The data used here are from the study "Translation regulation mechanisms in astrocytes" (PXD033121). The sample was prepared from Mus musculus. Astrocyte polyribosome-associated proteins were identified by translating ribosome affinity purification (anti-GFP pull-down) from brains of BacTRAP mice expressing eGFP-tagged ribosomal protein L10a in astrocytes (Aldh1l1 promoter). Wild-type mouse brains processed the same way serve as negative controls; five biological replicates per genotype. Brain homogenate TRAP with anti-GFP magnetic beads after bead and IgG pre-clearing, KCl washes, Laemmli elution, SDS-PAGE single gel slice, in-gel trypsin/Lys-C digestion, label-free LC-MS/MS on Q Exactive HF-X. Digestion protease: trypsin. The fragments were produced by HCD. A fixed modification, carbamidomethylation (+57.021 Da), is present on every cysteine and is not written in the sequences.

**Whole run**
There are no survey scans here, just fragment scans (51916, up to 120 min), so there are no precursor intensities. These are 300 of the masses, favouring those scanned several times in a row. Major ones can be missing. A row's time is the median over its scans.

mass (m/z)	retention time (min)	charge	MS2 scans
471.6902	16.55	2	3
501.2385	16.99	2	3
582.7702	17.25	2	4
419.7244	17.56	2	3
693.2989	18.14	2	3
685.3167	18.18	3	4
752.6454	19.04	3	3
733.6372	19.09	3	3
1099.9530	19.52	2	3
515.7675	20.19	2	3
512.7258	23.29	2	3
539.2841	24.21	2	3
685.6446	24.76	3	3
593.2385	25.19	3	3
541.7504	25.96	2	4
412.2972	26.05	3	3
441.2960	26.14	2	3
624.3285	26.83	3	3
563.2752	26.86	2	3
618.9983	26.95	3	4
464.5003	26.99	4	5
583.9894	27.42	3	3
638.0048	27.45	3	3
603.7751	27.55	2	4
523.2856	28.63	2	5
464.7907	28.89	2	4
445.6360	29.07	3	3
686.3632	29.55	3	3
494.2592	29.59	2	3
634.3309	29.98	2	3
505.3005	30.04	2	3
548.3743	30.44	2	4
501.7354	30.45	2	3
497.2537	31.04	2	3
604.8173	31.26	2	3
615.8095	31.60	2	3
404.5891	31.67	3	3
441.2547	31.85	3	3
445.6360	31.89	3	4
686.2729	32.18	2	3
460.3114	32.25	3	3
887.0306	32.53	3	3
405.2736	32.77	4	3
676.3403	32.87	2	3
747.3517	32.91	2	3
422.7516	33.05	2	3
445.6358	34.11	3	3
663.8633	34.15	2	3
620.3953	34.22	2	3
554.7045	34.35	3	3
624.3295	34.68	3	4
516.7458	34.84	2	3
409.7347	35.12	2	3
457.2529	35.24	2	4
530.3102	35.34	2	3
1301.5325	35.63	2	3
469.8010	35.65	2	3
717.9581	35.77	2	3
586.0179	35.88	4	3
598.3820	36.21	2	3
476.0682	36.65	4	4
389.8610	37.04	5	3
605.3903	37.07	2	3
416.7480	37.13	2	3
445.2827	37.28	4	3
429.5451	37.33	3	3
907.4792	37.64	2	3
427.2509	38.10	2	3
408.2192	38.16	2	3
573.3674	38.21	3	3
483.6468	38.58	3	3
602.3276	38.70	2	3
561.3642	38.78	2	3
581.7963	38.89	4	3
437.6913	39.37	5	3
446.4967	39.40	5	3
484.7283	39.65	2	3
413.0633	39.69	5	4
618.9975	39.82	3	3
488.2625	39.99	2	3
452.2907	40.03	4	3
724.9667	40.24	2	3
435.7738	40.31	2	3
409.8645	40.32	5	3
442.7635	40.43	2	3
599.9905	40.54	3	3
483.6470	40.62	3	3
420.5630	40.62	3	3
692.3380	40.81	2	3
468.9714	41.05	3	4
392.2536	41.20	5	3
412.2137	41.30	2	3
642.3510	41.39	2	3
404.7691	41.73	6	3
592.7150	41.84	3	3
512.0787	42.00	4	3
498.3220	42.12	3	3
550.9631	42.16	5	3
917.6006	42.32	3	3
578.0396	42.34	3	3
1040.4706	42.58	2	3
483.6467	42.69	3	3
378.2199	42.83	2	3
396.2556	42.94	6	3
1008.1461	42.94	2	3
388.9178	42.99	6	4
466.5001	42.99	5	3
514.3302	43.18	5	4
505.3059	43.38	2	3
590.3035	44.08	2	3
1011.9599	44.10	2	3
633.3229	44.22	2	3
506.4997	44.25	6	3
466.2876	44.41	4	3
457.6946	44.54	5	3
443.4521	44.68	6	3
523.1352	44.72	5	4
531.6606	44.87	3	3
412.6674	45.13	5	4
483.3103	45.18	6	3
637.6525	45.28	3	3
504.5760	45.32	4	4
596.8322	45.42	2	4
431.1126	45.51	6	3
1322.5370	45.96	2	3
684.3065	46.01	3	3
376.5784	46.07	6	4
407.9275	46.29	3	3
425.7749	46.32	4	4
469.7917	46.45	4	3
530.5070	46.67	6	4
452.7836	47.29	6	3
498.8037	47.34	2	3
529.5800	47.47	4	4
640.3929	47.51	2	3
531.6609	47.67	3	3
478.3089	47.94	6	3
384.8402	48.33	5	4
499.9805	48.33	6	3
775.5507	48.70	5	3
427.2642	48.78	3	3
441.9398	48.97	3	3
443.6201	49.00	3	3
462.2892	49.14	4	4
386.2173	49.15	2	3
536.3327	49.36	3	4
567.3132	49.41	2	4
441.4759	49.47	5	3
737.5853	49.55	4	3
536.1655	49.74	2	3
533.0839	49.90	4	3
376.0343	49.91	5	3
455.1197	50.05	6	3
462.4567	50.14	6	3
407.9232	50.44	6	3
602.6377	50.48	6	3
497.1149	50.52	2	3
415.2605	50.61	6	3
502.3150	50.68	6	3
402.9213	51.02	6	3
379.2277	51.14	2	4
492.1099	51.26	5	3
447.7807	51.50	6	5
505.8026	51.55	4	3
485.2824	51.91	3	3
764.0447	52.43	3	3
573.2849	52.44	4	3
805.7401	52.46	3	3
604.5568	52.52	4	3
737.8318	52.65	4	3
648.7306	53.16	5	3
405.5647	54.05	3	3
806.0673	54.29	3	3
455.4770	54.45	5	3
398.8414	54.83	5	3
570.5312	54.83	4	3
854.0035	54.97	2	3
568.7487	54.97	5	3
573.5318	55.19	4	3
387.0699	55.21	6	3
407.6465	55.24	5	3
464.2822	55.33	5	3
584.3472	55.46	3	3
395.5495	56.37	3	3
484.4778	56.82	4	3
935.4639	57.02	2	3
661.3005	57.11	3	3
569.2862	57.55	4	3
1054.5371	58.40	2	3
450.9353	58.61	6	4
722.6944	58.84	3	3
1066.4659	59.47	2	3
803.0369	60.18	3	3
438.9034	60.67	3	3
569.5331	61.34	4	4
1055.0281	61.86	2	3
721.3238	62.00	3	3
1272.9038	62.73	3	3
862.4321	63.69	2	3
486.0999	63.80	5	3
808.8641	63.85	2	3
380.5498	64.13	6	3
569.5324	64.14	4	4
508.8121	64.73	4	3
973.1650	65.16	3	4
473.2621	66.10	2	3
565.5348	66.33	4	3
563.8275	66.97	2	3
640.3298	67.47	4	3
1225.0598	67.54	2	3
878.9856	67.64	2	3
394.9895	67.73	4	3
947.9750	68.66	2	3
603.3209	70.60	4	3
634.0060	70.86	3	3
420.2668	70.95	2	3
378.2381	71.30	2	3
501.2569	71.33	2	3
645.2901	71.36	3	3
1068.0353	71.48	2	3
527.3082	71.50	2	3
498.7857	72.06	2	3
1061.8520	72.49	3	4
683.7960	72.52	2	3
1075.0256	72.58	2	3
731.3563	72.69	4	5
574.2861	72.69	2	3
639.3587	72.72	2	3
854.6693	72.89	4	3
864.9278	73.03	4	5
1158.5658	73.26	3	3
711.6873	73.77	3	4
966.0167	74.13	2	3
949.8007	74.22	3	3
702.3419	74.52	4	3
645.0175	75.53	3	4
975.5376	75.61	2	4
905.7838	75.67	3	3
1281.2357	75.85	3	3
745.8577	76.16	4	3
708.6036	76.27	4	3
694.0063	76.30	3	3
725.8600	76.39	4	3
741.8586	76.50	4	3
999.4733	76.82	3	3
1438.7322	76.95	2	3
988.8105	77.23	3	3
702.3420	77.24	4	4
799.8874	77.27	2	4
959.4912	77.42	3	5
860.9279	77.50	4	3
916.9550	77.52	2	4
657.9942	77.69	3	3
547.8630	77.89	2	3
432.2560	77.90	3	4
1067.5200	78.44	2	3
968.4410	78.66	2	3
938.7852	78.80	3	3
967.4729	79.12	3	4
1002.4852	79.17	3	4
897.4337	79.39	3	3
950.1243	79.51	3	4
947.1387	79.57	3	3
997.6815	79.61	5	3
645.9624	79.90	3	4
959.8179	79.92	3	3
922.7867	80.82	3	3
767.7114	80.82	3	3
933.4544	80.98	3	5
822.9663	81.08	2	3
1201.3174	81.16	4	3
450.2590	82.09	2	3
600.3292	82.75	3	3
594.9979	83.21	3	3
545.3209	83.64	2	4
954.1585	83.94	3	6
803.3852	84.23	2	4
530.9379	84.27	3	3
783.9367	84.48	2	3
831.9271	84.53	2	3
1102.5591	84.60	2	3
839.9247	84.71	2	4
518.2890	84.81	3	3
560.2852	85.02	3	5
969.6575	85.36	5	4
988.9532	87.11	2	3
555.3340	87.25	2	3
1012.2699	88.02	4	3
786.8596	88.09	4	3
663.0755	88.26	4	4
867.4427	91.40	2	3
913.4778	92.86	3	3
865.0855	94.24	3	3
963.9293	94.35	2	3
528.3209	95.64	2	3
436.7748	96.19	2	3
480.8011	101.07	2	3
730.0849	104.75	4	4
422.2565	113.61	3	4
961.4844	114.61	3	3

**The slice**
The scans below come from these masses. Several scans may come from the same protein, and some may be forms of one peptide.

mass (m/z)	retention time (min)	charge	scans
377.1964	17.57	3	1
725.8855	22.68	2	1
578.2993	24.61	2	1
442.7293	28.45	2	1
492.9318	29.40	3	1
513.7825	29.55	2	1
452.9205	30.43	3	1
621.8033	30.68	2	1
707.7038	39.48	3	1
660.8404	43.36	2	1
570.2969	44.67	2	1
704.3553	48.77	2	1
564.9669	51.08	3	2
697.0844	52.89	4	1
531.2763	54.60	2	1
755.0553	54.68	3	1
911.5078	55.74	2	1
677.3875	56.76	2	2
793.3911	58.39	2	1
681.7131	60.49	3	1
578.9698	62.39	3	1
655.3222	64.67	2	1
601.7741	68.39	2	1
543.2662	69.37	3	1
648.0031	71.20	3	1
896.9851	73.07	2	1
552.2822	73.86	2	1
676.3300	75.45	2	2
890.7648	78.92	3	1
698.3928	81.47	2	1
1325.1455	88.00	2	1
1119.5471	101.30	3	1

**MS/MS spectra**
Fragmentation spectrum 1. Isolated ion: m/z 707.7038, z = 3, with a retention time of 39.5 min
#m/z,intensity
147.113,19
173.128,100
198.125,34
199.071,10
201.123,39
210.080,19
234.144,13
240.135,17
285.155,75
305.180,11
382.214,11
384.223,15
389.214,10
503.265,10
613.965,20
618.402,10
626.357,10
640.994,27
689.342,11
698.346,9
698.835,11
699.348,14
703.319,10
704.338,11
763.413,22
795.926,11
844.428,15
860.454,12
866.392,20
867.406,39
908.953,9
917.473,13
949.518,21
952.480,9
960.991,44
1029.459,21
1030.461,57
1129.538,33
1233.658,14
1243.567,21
Labelled peaks: 147.11 -> y1, 173.13 -> a2, 201.12 -> b2, 234.14 -> y2, 285.16 -> internal NAV, 305.18 -> y3, 382.21 -> y7^2, 626.36 -> y6, 640.99 -> y18^3, 763.41 -> y7, 908.95 -> b17^2, 917.47 -> y17^2, 949.52 -> y9, 952.48 -> y18-NH3^2, 960.99 -> y18^2, 1233.66 -> y12
Proposed peptides: {"SLSDEDLKNAVSVHHALASK": "90%"}
Protein: PH and SEC7 domain-containing protein 3 (Psd3, Q2PFD7)

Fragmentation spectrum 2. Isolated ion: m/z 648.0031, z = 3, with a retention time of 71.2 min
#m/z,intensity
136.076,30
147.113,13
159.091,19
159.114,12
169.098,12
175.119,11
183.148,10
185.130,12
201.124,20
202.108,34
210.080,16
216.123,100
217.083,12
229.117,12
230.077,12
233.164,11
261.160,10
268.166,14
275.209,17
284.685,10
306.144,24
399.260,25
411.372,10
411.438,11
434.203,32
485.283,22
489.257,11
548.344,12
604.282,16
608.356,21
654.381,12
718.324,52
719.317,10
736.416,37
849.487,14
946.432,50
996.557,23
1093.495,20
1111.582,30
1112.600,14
Labelled peaks: 147.11 -> y1, 159.09 -> imm. W, 275.21 -> y2, 489.26 -> b4, 604.28 -> b5, 608.36 -> y4, 718.32 -> b6, 736.42 -> y5, 849.49 -> y6, 946.43 -> b8, 996.56 -> y7, 1093.50 -> b9, 1111.58 -> y8
Proposed peptides: {"GRFQDNLDFIQWFKK": "99%"}
Protein: Microtubule-associated protein RP/EB family member 2 (Mapre2, Q8R001)

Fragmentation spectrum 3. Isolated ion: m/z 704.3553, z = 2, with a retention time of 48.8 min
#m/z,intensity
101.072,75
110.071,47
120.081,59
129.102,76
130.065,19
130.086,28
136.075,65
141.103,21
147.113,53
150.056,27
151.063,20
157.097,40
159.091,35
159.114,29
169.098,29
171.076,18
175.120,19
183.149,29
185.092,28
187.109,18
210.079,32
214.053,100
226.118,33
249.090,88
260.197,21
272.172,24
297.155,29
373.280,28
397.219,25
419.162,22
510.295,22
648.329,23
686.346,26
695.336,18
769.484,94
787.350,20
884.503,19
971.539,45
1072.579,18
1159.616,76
Labelled peaks: 129.10 -> y1-H2O, 130.09 -> y1-NH3, 147.11 -> y1, 185.09 -> b2-CH4SO, 249.09 -> b2, 260.20 -> y2, 373.28 -> y3, 419.16 -> b4-H2O, 769.48 -> y7, 884.50 -> y8, 971.54 -> y9, 1072.58 -> y10, 1159.62 -> y11
Proposed peptides: {"TM[Oxidation]STSDPAEVLIK": "99%"}
Protein: Protein LYRIC (Mtdh, Q80WJ7)

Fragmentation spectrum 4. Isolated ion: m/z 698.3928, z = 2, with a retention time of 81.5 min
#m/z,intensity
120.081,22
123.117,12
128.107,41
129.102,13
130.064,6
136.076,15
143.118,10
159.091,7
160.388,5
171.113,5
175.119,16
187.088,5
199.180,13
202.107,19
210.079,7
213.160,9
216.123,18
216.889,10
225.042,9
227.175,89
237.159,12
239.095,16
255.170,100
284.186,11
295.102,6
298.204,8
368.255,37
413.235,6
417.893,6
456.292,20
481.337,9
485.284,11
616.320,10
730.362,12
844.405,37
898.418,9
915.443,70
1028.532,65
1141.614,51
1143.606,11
Labelled peaks: 128.11 -> a1, 175.12 -> y1, 213.16 -> internal VI, 227.18 -> a2, 237.16 -> b2-H2O, 255.17 -> b2, 368.26 -> b3, 456.29 -> y4, 481.34 -> b4, 616.32 -> y5, 730.36 -> y6, 844.41 -> y7, 898.42 -> y8-NH3, 915.44 -> y8, 1028.53 -> y9, 1141.61 -> y10
Proposed peptides: {"[Acetyl]-LVILANNCPALR": "80%", "something else": "20%"}
Protein: Large ribosomal subunit protein eL30 (Rpl30, P62889), if the peptide is right

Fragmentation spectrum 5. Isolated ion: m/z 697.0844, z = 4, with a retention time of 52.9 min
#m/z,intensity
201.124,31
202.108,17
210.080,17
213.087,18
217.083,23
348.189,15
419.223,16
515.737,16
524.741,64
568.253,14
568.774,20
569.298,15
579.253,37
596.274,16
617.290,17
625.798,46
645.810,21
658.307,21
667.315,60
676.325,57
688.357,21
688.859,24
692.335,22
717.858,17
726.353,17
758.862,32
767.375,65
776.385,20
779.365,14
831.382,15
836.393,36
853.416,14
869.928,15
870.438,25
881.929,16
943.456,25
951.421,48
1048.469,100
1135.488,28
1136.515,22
Labelled peaks: none
Proposed peptides: no peptide assigned

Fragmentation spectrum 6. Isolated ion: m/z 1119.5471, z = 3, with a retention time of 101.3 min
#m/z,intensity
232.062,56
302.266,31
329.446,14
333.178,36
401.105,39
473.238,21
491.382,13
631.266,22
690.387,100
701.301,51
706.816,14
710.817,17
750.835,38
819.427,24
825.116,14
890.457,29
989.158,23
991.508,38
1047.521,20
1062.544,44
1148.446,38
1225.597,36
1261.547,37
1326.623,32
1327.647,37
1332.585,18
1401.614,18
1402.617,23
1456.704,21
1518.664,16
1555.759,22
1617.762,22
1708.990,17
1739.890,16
Labelled peaks: 333.18 -> y3, 473.24 -> internal PFID, 631.27 -> b10^2, 690.39 -> y6, 701.30 -> b12-H2O^2, 750.84 -> b13-H2O^2, 819.43 -> y7, 890.46 -> y8, 991.51 -> y9, 1062.54 -> y10, 1148.45 -> b9, 1225.60 -> y11, 1261.55 -> b10, 1332.59 -> b11, 1401.61 -> b12-H2O, 1402.62 -> b12-NH3, 1518.66 -> b13, 1555.76 -> y14, 1617.76 -> b14, 1739.89 -> y16
Proposed peptides: {"VENHYDFQDIASVVALTQTYATAEPFIDAK": "90%"}
Protein: Synapsin-2 (Syn2, Q64332)

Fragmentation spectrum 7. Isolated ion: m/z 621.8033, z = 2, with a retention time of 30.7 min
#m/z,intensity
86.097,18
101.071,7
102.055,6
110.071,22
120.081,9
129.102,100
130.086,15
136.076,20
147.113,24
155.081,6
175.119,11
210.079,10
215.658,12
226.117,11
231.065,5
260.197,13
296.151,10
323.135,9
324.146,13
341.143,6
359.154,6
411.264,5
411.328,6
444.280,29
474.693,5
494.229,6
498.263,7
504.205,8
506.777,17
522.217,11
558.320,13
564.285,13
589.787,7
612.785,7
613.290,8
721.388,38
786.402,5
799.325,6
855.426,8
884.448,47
Labelled peaks: 86.10 -> imm. L/I, 129.10 -> y1-H2O, 130.09 -> y1-NH3, 136.08 -> imm. Y, 147.11 -> y1, 231.07 -> b2, 260.20 -> y2, 341.14 -> b3-H2O, 359.15 -> b3, 444.28 -> y4, 498.26 -> y8-NH3^2, 504.21 -> b4-H2O, 506.78 -> y8^2, 522.22 -> b4, 558.32 -> y5, 564.29 -> y9^2, 613.29 -> p-NH3^2, 721.39 -> y6, 799.33 -> b6, 884.45 -> y7
Proposed peptides: {"DDKYYNPSLK": "99%"}
Protein: Immunoglobulin heavy variable V8-5 (Ighv8-5, A0A0A6YY60)

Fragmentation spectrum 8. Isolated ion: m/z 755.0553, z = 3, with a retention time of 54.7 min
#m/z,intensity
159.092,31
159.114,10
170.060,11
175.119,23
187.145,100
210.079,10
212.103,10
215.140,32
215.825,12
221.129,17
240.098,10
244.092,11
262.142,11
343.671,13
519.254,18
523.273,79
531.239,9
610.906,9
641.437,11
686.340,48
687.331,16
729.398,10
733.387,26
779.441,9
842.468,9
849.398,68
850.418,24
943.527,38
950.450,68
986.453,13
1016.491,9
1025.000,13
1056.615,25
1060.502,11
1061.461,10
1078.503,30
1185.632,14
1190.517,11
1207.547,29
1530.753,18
Labelled peaks: 175.12 -> y1, 187.15 -> a2, 212.10 -> internal PN, 215.14 -> b2, 244.09 -> internal GGE, 262.14 -> y4^2, 343.67 -> y5^2, 523.27 -> y4, 531.24 -> y8-NH3^2, 686.34 -> y5, 733.39 -> b7, 849.40 -> y6, 943.53 -> b9, 950.45 -> y7, 1016.49 -> y17-NH3^2, 1025.00 -> y17^2, 1056.62 -> b10, 1060.50 -> y8-H2O, 1061.46 -> y8-NH3, 1078.50 -> y8, 1185.63 -> b11, 1190.52 -> y9-NH3, 1207.55 -> y9, 1530.75 -> y12
Proposed peptides: {"TLGGEKFPLIEQTYYPNHR": "99%"}
Protein: Synapsin-2 (Syn2, Q64332)

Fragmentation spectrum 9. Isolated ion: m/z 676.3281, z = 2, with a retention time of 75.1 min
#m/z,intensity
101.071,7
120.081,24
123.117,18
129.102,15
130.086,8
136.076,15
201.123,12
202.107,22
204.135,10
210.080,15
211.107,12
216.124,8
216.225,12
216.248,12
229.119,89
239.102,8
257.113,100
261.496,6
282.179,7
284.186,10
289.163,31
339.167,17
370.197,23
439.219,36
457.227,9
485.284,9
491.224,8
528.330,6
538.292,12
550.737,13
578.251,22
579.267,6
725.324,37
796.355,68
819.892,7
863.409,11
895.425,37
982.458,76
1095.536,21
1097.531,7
Labelled peaks: 120.08 -> imm. F, 201.12 -> internal LS, 229.12 -> a2, 239.10 -> b2-H2O, 257.11 -> b2, 289.16 -> y2, 370.20 -> b3, 439.22 -> b4-H2O, 457.23 -> b4, 491.22 -> y4, 538.29 -> b5-H2O, 578.25 -> y5, 725.32 -> y6, 796.36 -> y7, 895.43 -> y8, 982.46 -> y9, 1095.54 -> y10
Proposed peptides: {"[Acetyl]-DVLSVAFSSDNR": "80%", "something else": "20%"}
Protein: Small ribosomal subunit protein RACK1 (Rack1, P68040), if the peptide is right

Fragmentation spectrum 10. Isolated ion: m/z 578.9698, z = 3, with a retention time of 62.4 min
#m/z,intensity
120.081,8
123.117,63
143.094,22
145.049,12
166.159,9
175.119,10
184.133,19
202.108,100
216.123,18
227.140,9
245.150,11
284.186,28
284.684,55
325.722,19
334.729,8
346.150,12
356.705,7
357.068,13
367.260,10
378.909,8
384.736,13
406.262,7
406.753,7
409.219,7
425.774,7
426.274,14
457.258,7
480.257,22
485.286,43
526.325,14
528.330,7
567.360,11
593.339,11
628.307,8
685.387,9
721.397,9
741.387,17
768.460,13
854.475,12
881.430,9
Labelled peaks: 175.12 -> y1, 409.22 -> y3, 480.26 -> y4, 593.34 -> y5, 628.31 -> b5, 721.40 -> y6, 741.39 -> b6, 854.48 -> b7, 881.43 -> y7
Proposed peptides: {"[Acetyl]-VTNRDIICQIAYAR": "80%", "something else": "20%"}
Protein: Large ribosomal subunit protein uL18 (Rpl5, P47962), if the peptide is right

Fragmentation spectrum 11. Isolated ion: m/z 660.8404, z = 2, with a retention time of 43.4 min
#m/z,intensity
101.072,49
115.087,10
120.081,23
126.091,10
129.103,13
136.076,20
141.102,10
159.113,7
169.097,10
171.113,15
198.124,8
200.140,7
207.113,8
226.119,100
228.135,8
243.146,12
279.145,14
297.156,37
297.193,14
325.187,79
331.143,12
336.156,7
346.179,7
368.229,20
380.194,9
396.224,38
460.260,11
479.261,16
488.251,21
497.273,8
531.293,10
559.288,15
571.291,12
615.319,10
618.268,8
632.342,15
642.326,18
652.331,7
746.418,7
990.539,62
Labelled peaks: none
Proposed peptides: no reliable match

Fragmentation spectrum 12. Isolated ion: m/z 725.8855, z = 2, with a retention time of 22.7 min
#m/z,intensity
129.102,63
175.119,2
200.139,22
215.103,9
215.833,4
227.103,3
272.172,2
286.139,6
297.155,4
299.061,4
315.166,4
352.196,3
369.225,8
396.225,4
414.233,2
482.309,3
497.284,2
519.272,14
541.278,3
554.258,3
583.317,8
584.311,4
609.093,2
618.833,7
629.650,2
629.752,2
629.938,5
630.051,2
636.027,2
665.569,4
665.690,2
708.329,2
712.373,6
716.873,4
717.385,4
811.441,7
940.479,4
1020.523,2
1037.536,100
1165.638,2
Labelled peaks: 175.12 -> y1, 200.14 -> internal AK, 215.10 -> b2, 227.10 -> internal PE, 272.17 -> y2, 286.14 -> b3, 315.17 -> internal DAK, 352.20 -> y3-NH3, 369.23 -> y3, 396.23 -> b4-H2O, 414.23 -> b4, 497.28 -> y4, 519.27 -> y9^2, 583.32 -> y10^2, 584.31 -> y5, 618.83 -> y11^2, 712.37 -> y6, 716.87 -> p-H2O^2, 717.39 -> p-NH3^2, 811.44 -> y7, 940.48 -> y8, 1020.52 -> y9-NH3, 1037.54 -> y9, 1165.64 -> y10
Proposed peptides: {"VDAKPEVQSQPPR": "99%"}
Protein: Ras GTPase-activating protein-binding protein 2 (G3bp2, P97379)

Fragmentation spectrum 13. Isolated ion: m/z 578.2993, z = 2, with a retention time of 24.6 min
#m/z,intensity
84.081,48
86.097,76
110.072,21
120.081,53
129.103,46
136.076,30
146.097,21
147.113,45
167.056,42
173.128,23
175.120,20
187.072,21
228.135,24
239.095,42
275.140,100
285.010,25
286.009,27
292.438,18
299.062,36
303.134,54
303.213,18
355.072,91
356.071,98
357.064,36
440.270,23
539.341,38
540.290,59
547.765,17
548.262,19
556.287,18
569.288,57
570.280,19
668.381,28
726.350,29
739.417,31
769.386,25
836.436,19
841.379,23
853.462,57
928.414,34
Labelled peaks: 84.08 -> imm. K-NH3, 110.07 -> imm. H, 120.08 -> imm. F, 129.10 -> y1-H2O, 147.11 -> y1, 275.14 -> a2, 303.13 -> b2, 303.21 -> y2, 440.27 -> y3, 539.34 -> y4, 569.29 -> p-H2O^2, 668.38 -> y5, 739.42 -> y6, 836.44 -> y7-NH3, 853.46 -> y7
Proposed peptides: {"[Delta:H(2)C(2)]-EFNAEVHRK": "90%"}
Protein: Large ribosomal subunit protein uL18 (Rpl5, P47962)

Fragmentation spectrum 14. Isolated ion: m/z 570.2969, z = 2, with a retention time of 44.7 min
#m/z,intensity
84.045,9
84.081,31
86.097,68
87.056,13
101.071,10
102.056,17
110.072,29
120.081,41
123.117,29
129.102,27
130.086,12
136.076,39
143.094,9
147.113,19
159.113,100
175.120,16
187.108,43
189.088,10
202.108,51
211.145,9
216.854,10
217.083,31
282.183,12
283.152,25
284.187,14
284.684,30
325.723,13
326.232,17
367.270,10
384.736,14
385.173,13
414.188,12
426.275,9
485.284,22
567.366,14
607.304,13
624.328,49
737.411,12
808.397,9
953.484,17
Labelled peaks: 84.08 -> imm. K-NH3, 86.10 -> imm. L/I, 87.06 -> imm. N, 129.10 -> y1-H2O, 130.09 -> y1-NH3, 147.11 -> y1, 211.15 -> b2, 282.18 -> b3, 624.33 -> b6, 808.40 -> b8
Proposed peptides: {"IPAMPNPSANK": "95%"}
Protein: 2'-5'-oligoadenylate synthase 3 (Oas3, Q8VI93)

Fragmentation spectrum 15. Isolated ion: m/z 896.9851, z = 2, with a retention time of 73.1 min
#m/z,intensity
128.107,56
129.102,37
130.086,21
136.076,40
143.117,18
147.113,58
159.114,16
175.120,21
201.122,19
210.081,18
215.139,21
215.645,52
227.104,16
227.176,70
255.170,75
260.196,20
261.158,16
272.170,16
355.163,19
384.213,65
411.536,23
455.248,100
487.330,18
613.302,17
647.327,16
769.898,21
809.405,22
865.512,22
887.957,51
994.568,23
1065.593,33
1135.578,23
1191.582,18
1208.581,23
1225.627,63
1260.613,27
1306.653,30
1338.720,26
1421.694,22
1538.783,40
Labelled peaks: 128.11 -> a1, 129.10 -> y1-H2O, 130.09 -> y1-NH3, 147.11 -> y1, 227.18 -> a2, 255.17 -> b2, 260.20 -> y2, 384.21 -> b3, 455.25 -> b4, 487.33 -> y4, 769.90 -> y13^2, 865.51 -> y7, 994.57 -> y8, 1065.59 -> y9, 1225.63 -> y10, 1306.65 -> b11, 1338.72 -> y11, 1538.78 -> y13
Proposed peptides: {"[Acetyl]-LVEALCAEHQINLIK": "80%", "something else": "20%"}
Protein: Small ribosomal subunit protein eS12 (Rps12, P63323), if the peptide is right

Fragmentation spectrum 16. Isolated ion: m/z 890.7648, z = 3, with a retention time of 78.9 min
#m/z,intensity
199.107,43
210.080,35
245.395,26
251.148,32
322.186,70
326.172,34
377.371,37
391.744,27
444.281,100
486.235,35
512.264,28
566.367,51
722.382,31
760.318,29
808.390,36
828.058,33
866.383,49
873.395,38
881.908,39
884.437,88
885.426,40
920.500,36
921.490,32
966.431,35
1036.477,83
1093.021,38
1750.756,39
Labelled peaks: 322.19 -> internal LAH, 444.28 -> y4, 486.24 -> b4, 884.44 -> y7, 920.50 -> b8, 966.43 -> b15-H2O^2, 1036.48 -> y16^2, 1093.02 -> y17^2, 1750.76 -> y13
Proposed peptides: {"GLEWLAHIWWNDDKYYNPSLK with a sodium ion in place of a proton (+21.982 Da); the site is not settled": "40%", "something else": "60%"}
Protein: Immunoglobulin heavy variable V8-5 (Ighv8-5, A0A0A6YY60), if the peptide is right

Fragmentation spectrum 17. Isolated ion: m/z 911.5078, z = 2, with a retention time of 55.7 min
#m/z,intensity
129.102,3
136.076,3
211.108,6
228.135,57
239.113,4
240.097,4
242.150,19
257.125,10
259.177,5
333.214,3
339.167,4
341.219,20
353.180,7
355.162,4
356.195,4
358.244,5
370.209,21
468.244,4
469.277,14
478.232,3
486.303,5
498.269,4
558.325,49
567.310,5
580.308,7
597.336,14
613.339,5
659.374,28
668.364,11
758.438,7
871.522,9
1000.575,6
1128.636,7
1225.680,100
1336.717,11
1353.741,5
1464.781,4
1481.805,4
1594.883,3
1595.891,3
Labelled peaks: none
Proposed peptides: none found

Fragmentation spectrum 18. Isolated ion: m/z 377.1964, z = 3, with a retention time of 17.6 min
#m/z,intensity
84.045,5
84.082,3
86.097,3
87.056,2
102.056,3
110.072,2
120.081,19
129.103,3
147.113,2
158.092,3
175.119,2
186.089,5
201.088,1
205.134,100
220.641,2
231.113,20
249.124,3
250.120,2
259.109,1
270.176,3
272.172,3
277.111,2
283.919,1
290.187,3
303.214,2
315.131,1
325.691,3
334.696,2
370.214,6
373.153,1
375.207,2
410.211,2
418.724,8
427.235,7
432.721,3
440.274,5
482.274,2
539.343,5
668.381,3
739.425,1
Compared with scan 13, this peptide measures about 26.02 Da lighter. The peaks in common include scan 13's y1, y2, y3, y4, y5 and y6.
Labelled peaks: 84.05 -> imm. E-H2O, 84.08 -> imm. K-NH3, 87.06 -> imm. N, 102.06 -> a1, 110.07 -> imm. H, 120.08 -> imm. F, 129.10 -> y1-H2O, 147.11 -> y1, 220.64 -> y3^2, 249.12 -> a2, 259.11 -> b2-H2O, 270.18 -> y4^2, 303.21 -> y2, 315.13 -> internal NAE, 325.69 -> y5-H2O^2, 334.70 -> y5^2, 370.21 -> y6^2, 373.15 -> b3-H2O, 418.72 -> y7-NH3^2, 427.24 -> y7^2, 440.27 -> y3, 539.34 -> y4, 668.38 -> y5, 739.43 -> y6
Proposed peptides: {"EFNAEVHRK": "99%"}
Protein: Large ribosomal subunit protein uL18 (Rpl5, P47962)

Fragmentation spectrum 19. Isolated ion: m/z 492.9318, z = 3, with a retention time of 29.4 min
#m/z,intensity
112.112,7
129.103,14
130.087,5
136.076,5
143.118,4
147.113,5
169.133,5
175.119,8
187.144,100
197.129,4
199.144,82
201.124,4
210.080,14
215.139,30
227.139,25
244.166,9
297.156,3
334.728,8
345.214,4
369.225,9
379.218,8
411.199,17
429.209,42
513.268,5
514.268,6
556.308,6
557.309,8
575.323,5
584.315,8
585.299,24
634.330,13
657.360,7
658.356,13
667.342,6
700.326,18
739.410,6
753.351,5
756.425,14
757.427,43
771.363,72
Labelled peaks: none
Proposed peptides: none found

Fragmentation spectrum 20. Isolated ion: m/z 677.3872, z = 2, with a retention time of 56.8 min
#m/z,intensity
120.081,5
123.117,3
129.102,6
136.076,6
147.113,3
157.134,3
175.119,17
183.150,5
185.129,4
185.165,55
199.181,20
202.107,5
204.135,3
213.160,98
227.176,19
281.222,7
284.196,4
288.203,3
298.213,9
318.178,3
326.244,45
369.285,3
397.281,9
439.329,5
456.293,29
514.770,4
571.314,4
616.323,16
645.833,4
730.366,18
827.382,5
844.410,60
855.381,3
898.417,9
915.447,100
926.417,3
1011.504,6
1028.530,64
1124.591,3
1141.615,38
Labelled peaks: 157.13 -> internal LA-CO, 175.12 -> y1, 185.13 -> internal LA, 185.17 -> a2, 199.18 -> internal IL-CO, 213.16 -> b2, 227.18 -> internal IL, 288.20 -> y2, 298.21 -> internal ILA, 326.24 -> b3, 397.28 -> internal VILA, 439.33 -> b4, 456.29 -> y4, 514.77 -> y9^2, 571.31 -> y10^2, 616.32 -> y5, 730.37 -> y6, 827.38 -> y7-NH3, 844.41 -> y7, 898.42 -> y8-NH3, 915.45 -> y8, 1011.50 -> y9-NH3, 1028.53 -> y9, 1124.59 -> y10-NH3, 1141.62 -> y10
Proposed peptides: {"LVILANNCPALR": "99%"}
Protein: Large ribosomal subunit protein eL30 (Rpl30, P62889)

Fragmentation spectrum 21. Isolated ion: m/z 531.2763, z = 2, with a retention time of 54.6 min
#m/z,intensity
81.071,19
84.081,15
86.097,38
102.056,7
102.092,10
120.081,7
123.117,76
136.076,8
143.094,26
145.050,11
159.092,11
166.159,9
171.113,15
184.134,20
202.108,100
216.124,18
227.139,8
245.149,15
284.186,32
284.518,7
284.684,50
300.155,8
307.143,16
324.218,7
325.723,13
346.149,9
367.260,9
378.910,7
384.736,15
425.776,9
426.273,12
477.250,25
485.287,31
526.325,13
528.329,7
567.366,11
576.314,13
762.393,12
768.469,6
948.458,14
Labelled peaks: 84.08 -> imm. K-NH3, 86.10 -> imm. L/I, 102.06 -> imm. E, 159.09 -> imm. W, 171.11 -> b2, 300.16 -> b3, 307.14 -> y2, 477.25 -> y4, 576.31 -> y5, 762.39 -> y6, 948.46 -> y8
Proposed peptides: {"LGEWVGLCK": "99%"}
Protein: Small ribosomal subunit protein eS12 (Rps12, P63323)

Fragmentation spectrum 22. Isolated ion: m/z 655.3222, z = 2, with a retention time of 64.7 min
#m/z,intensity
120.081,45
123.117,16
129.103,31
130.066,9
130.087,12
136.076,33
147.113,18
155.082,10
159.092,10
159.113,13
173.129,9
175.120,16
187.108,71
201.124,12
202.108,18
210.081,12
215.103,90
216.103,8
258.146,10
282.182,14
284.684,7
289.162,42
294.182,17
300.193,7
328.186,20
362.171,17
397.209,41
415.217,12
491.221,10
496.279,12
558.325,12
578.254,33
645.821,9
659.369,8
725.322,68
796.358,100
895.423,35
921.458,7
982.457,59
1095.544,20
Labelled peaks: 120.08 -> imm. F, 173.13 -> internal LS-CO, 175.12 -> y1, 187.11 -> a2, 201.12 -> internal LS, 215.10 -> b2, 258.15 -> internal SVA, 289.16 -> y2, 300.19 -> a3, 328.19 -> b3, 397.21 -> b4-H2O, 415.22 -> b4, 491.22 -> y4, 496.28 -> b5-H2O, 578.25 -> y5, 725.32 -> y6, 796.36 -> y7, 895.42 -> y8, 982.46 -> y9, 1095.54 -> y10
Proposed peptides: {"DVLSVAFSSDNR": "99%"}
Protein: Small ribosomal subunit protein RACK1 (Rack1, P68040)

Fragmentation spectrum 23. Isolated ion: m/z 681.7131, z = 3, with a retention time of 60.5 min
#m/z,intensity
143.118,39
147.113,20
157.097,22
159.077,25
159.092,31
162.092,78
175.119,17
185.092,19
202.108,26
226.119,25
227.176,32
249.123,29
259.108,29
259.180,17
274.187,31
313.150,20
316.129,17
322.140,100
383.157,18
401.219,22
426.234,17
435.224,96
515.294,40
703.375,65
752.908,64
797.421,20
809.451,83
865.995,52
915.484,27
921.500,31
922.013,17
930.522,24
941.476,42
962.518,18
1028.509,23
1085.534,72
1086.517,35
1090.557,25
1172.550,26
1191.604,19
Labelled peaks: 157.10 -> a2, 175.12 -> y1, 185.09 -> b2, 313.15 -> b3, 426.23 -> b4, 515.29 -> y5, 703.38 -> y13^2, 752.91 -> y14^2, 809.45 -> y15^2, 866.00 -> y16^2
Proposed peptides: {"SPQLLVYNAKTLAEGVPSR": "90%"}
Protein: a variant or close relative of Igk protein (Igk, I6L978)

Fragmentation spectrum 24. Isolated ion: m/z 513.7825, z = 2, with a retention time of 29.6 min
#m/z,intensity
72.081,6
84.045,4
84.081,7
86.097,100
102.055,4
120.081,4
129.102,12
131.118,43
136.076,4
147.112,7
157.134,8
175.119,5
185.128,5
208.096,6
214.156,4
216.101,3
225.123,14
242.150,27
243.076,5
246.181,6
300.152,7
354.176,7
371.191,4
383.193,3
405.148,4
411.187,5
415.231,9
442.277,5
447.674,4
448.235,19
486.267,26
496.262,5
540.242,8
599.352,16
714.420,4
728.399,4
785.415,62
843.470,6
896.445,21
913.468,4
Labelled peaks: 72.08 -> imm. V, 84.05 -> imm. E-H2O, 84.08 -> imm. K-NH3, 86.10 -> imm. L/I, 102.06 -> imm. E, 129.10 -> y1-H2O, 147.11 -> y1, 214.16 -> a2, 225.12 -> b2-NH3, 242.15 -> b2, 246.18 -> y2, 354.18 -> internal ISH[Oxidation], 411.19 -> b4-NH3, 448.24 -> y8-H2O^2, 486.27 -> y4, 599.35 -> y5, 728.40 -> y6, 785.42 -> y7, 896.45 -> y8-NH3, 913.47 -> y8
Proposed peptides: {"LQGEISH[Oxidation]VK": "75%", "something else": "25%"}
Protein: Keratin, type II cytoskeletal 2 epidermal (Krt2, Q3TTY5) (or a close relative), if the peptide is right

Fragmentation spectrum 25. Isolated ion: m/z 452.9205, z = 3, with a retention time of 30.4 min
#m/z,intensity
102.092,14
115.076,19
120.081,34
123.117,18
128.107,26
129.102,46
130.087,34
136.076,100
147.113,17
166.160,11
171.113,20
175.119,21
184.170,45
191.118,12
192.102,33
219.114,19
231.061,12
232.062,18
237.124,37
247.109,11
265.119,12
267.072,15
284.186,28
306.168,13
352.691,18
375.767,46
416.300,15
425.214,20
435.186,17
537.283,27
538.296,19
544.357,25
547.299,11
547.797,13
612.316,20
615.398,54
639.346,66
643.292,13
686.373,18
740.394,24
Labelled peaks: 128.11 -> a1, 129.10 -> y1-H2O, 130.09 -> y1-NH3, 147.11 -> y1, 416.30 -> y3, 537.28 -> y9^2, 544.36 -> y4, 615.40 -> y5, 643.29 -> b5
Proposed peptides: {"[Acetyl]-LKDDEVAQLRK": "85%", "something else": "15%"}
Protein: L-lactate dehydrogenase B chain (Ldhb, P16125)

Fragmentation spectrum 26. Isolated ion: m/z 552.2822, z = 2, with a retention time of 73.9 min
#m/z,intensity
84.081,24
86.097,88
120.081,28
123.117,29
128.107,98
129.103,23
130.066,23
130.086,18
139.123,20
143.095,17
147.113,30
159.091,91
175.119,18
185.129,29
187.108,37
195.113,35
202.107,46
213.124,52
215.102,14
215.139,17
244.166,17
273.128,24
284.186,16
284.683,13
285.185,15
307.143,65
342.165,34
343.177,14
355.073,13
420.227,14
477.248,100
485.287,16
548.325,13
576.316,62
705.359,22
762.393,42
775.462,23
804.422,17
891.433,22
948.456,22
Relative to scan 21, this peptide measures about 42.01 Da heavier. Shared peaks include that scan's y2, y4, y5, y6 and y8. Shifted by that mass: that scan's b2 to 213.12, b3 to 342.17.
Labelled peaks: 84.08 -> imm. K-NH3, 86.10 -> imm. L/I, 128.11 -> a1, 129.10 -> y1-H2O, 130.09 -> y1-NH3, 147.11 -> y1, 159.09 -> imm. W, 185.13 -> a2, 195.11 -> b2-H2O, 213.12 -> b2, 307.14 -> y2, 342.17 -> b3, 343.18 -> internal WVG, 420.23 -> y3, 477.25 -> y4, 576.32 -> y5, 762.39 -> y6, 891.43 -> y7, 948.46 -> y8
Proposed peptides: {"[Acetyl]-LGEWVGLCK": "85%", "something else": "15%"}
Protein: Small ribosomal subunit protein eS12 (Rps12, P63323)

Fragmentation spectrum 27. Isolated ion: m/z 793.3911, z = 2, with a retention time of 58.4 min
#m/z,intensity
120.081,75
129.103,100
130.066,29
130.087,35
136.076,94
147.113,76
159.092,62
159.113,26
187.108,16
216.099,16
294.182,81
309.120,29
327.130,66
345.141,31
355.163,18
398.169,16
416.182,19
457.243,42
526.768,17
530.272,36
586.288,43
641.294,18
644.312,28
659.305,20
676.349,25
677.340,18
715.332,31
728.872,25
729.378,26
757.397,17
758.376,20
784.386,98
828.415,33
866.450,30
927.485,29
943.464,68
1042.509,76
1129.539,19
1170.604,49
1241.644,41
Labelled peaks: 120.08 -> imm. F, 129.10 -> y1-H2O, 130.09 -> y1-NH3, 136.08 -> imm. Y, 147.11 -> y1, 216.10 -> internal SQ, 294.18 -> y2, 327.13 -> b3-H2O, 345.14 -> b3, 398.17 -> b4-H2O, 416.18 -> b4, 457.24 -> y3, 586.29 -> y4, 641.29 -> b6-H2O, 659.31 -> b6, 676.35 -> y11-H2O^2, 715.33 -> y5, 728.87 -> y12^2, 729.38 -> y12^2+i, 758.38 -> b7, 784.39 -> p-H2O^2, 828.42 -> y6, 927.49 -> y7, 1042.51 -> y8, 1129.54 -> b10, 1170.60 -> y9, 1241.64 -> y10
Proposed peptides: {"ESQAKDVIEEYFK": "99%"}
Protein: Small ribosomal subunit protein eS12 (Rps12, P63323)

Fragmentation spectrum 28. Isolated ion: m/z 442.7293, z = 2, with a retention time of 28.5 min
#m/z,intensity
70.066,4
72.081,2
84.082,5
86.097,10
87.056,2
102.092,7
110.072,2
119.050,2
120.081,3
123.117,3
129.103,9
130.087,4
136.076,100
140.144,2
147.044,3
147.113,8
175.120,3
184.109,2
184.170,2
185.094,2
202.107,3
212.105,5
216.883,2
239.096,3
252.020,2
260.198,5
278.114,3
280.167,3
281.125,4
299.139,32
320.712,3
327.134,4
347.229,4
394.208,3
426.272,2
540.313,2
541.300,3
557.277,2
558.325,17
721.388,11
Against scan 7, the neutral mass is about 358.15 Da lighter. The peaks in common include scan 7's y1, y2, y5 and y6.
Labelled peaks: 70.07 -> imm. P, 84.08 -> imm. K-NH3, 86.10 -> imm. L/I, 87.06 -> imm. N, 129.10 -> y1-H2O, 130.09 -> y1-NH3, 136.08 -> imm. Y, 147.11 -> y1, 184.11 -> internal NP-CO, 185.09 -> internal PS, 212.11 -> internal NP, 260.20 -> y2, 278.11 -> internal YN, 299.14 -> a2, 327.13 -> b2, 347.23 -> y3, 426.27 -> y4-H2O, 540.31 -> y5-H2O, 541.30 -> y5-NH3, 558.33 -> y5, 721.39 -> y6
Proposed peptides: {"YYNPSLK": "98%"}
Protein: Immunoglobulin heavy variable V8-5 (Ighv8-5, A0A0A6YY60)

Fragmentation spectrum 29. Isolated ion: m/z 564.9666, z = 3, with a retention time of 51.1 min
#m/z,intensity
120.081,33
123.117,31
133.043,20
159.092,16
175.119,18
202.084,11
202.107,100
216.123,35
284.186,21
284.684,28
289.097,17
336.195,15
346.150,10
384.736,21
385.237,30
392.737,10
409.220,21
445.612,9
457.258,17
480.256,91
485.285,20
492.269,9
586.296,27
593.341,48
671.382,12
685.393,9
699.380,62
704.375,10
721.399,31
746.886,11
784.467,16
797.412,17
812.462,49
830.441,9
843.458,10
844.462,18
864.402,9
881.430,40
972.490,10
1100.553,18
Labelled peaks: 133.04 -> imm. C(cam), 175.12 -> y1, 289.10 -> internal CQ, 409.22 -> y3, 480.26 -> y4, 586.30 -> b5, 593.34 -> y5, 671.38 -> a6, 699.38 -> b6, 704.38 -> y6-NH3, 721.40 -> y6, 746.89 -> y12^2, 784.47 -> a7, 797.41 -> y13^2, 812.46 -> b7, 864.40 -> y7-NH3, 881.43 -> y7, 972.49 -> b8, 1100.55 -> b9
Proposed peptides: {"VTNRDIICQIAYAR": "99%"}
Protein: Large ribosomal subunit protein uL18 (Rpl5, P47962)

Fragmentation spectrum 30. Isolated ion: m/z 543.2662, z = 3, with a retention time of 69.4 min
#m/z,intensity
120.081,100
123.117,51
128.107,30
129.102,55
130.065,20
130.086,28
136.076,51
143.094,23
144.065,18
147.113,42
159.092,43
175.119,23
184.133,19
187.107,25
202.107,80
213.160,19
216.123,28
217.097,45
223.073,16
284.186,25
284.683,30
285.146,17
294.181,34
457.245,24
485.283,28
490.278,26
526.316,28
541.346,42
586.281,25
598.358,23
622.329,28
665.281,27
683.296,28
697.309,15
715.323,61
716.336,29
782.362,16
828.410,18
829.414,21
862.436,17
Relative to scan 27, the neutral mass is about 42.01 Da heavier. Shared peaks include scan 27's y1, y2, y3, y5 and y6.
Labelled peaks: 120.08 -> imm. F, 129.10 -> y1-H2O, 130.09 -> y1-NH3, 136.08 -> imm. Y, 144.07 -> a1, 147.11 -> y1, 294.18 -> y2, 457.25 -> y3, 586.28 -> b5, 683.30 -> b6-H2O, 697.31 -> y5-H2O, 715.32 -> y5, 782.36 -> b7-H2O, 828.41 -> y6
Proposed peptides: {"[Acetyl]-ESQAKDVIEEYFK": "65%", "something else": "35%"}
Protein: Small ribosomal subunit protein eS12 (Rps12, P63323), if the peptide is right

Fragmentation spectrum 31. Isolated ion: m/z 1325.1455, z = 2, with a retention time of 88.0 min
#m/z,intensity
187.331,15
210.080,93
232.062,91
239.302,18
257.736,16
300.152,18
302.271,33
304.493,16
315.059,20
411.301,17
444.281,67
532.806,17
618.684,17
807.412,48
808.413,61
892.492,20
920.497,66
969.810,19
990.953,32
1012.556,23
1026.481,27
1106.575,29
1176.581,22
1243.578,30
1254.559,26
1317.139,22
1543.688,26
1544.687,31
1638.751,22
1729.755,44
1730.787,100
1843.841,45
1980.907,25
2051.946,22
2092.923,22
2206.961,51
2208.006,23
Labelled peaks: 300.15 -> b3, 444.28 -> y4, 807.41 -> b7, 920.50 -> b8, 1106.58 -> b9, 1243.58 -> y10, 1543.69 -> y12, 1544.69 -> y12+i, 1729.76 -> y13
Proposed peptides: {"GLEWLAHIWWNDDKYYN[Deamidated]PSLK": "50%", "GLEWLAHIWWN[Deamidated]DDKYYNPSLK": "20%", "something else": "30%"}
Protein: Immunoglobulin heavy variable V8-5 (Ighv8-5, A0A0A6YY60), if the peptide is right

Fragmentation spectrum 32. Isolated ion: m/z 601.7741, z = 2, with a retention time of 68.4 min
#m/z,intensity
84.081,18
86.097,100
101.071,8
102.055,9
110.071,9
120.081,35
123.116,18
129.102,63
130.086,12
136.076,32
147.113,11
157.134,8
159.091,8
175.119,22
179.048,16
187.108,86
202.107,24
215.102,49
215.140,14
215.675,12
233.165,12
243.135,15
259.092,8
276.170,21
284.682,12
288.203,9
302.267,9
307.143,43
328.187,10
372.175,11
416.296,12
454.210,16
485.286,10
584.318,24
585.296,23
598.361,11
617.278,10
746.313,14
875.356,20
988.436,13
Labelled peaks: 84.08 -> imm. K-NH3, 86.10 -> imm. L/I, 102.06 -> imm. E, 120.08 -> imm. F, 136.08 -> imm. Y, 179.05 -> y1, 187.11 -> a2, 215.10 -> b2, 215.14 -> internal IE-CO, 243.14 -> internal IE, 259.09 -> internal EE, 276.17 -> internal FK, 307.14 -> y2, 328.19 -> b3, 372.18 -> internal IEE, 454.21 -> y3, 617.28 -> y4, 746.31 -> y5, 875.36 -> y6, 988.44 -> y7
Proposed peptides: {"DVIEEYFKC": "99%"}
Protein: Small ribosomal subunit protein eS12 (Rps12, P63323)

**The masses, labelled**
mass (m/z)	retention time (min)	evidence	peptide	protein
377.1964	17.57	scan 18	EFNAEVHRK	Rpl5
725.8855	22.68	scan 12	VDAKPEVQSQPPR	G3bp2
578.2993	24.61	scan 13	[Delta:H(2)C(2)]-EFNAEVHRK	Rpl5
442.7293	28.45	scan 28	YYNPSLK	Ighv8-5
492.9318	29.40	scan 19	unknown	-
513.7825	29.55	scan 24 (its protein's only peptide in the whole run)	LQGEISH[Oxidation]VK (uncertain)	Krt2 (or a close relative), if the peptide is right (rests on one peptide)
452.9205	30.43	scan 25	[Acetyl]-LKDDEVAQLRK	Ldhb
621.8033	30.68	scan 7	DDKYYNPSLK	Ighv8-5
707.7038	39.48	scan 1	SLSDEDLKNAVSVHHALASK	Psd3
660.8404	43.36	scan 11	unknown	-
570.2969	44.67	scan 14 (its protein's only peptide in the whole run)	IPAMPNPSANK	Oas3 (rests on one peptide)
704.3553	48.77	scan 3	TM[Oxidation]STSDPAEVLIK	Mtdh
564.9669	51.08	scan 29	VTNRDIICQIAYAR	Rpl5
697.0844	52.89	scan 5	unknown	-
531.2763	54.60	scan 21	LGEWVGLCK	Rps12
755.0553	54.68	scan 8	TLGGEKFPLIEQTYYPNHR	Syn2
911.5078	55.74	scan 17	unknown	-
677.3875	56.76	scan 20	LVILANNCPALR	Rpl30
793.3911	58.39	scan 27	ESQAKDVIEEYFK	Rps12
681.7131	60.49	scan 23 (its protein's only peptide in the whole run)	SPQLLVYNAKTLAEGVPSR	a variant or close relative of Igk (rests on one peptide)
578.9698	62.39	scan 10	[Acetyl]-VTNRDIICQIAYAR (uncertain)	Rpl5, if the peptide is right
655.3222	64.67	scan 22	DVLSVAFSSDNR	Rack1
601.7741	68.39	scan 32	DVIEEYFKC	Rps12
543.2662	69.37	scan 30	[Acetyl]-ESQAKDVIEEYFK (uncertain)	Rps12, if the peptide is right
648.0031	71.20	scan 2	GRFQDNLDFIQWFKK	Mapre2
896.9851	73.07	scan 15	[Acetyl]-LVEALCAEHQINLIK (uncertain)	Rps12, if the peptide is right
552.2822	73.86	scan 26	[Acetyl]-LGEWVGLCK	Rps12
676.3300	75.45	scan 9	[Acetyl]-DVLSVAFSSDNR (uncertain)	Rack1, if the peptide is right
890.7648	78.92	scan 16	GLEWLAHIWWNDDKYYNPSLK + a sodium ion in place of a proton (+21.982 Da) (site open) (only a guess)	Ighv8-5, if the peptide is right
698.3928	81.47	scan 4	[Acetyl]-LVILANNCPALR (uncertain)	Rpl30, if the peptide is right
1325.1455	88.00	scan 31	GLEWLAHIWWNDDKYYN[Deamidated]PSLK (only a guess)	Ighv8-5, if the peptide is right
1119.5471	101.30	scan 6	VENHYDFQDIASVVALTQTYATAEPFIDAK	Syn2

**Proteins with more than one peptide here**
- Scans 6 and 8: 2 peptides of Synapsin-2 (Syn2, Q64332). These scans cover residues 239-257 and 283-312 of its 586 residues.
- Scans 7 and 28: 2 peptides of Immunoglobulin heavy variable V8-5 (Ighv8-5, A0A0A6YY60). These scans cover residues 76-85 of its 119 residues. Scans 16 and 31 may belong here too.
- Scans 13, 18 and 29: 2 peptides of Large ribosomal subunit protein uL18 (Rpl5, P47962). These scans cover residues 55-68 and 189-197 of its 297 residues. Scan 10 may belong here too.
- Scans 21, 26, 27 and 32: 3 peptides of Small ribosomal subunit protein eS12 (Rps12, P63323). These scans cover residues 85-93 and 117-130 of its 132 residues. Scans 15 and 30 may belong here too.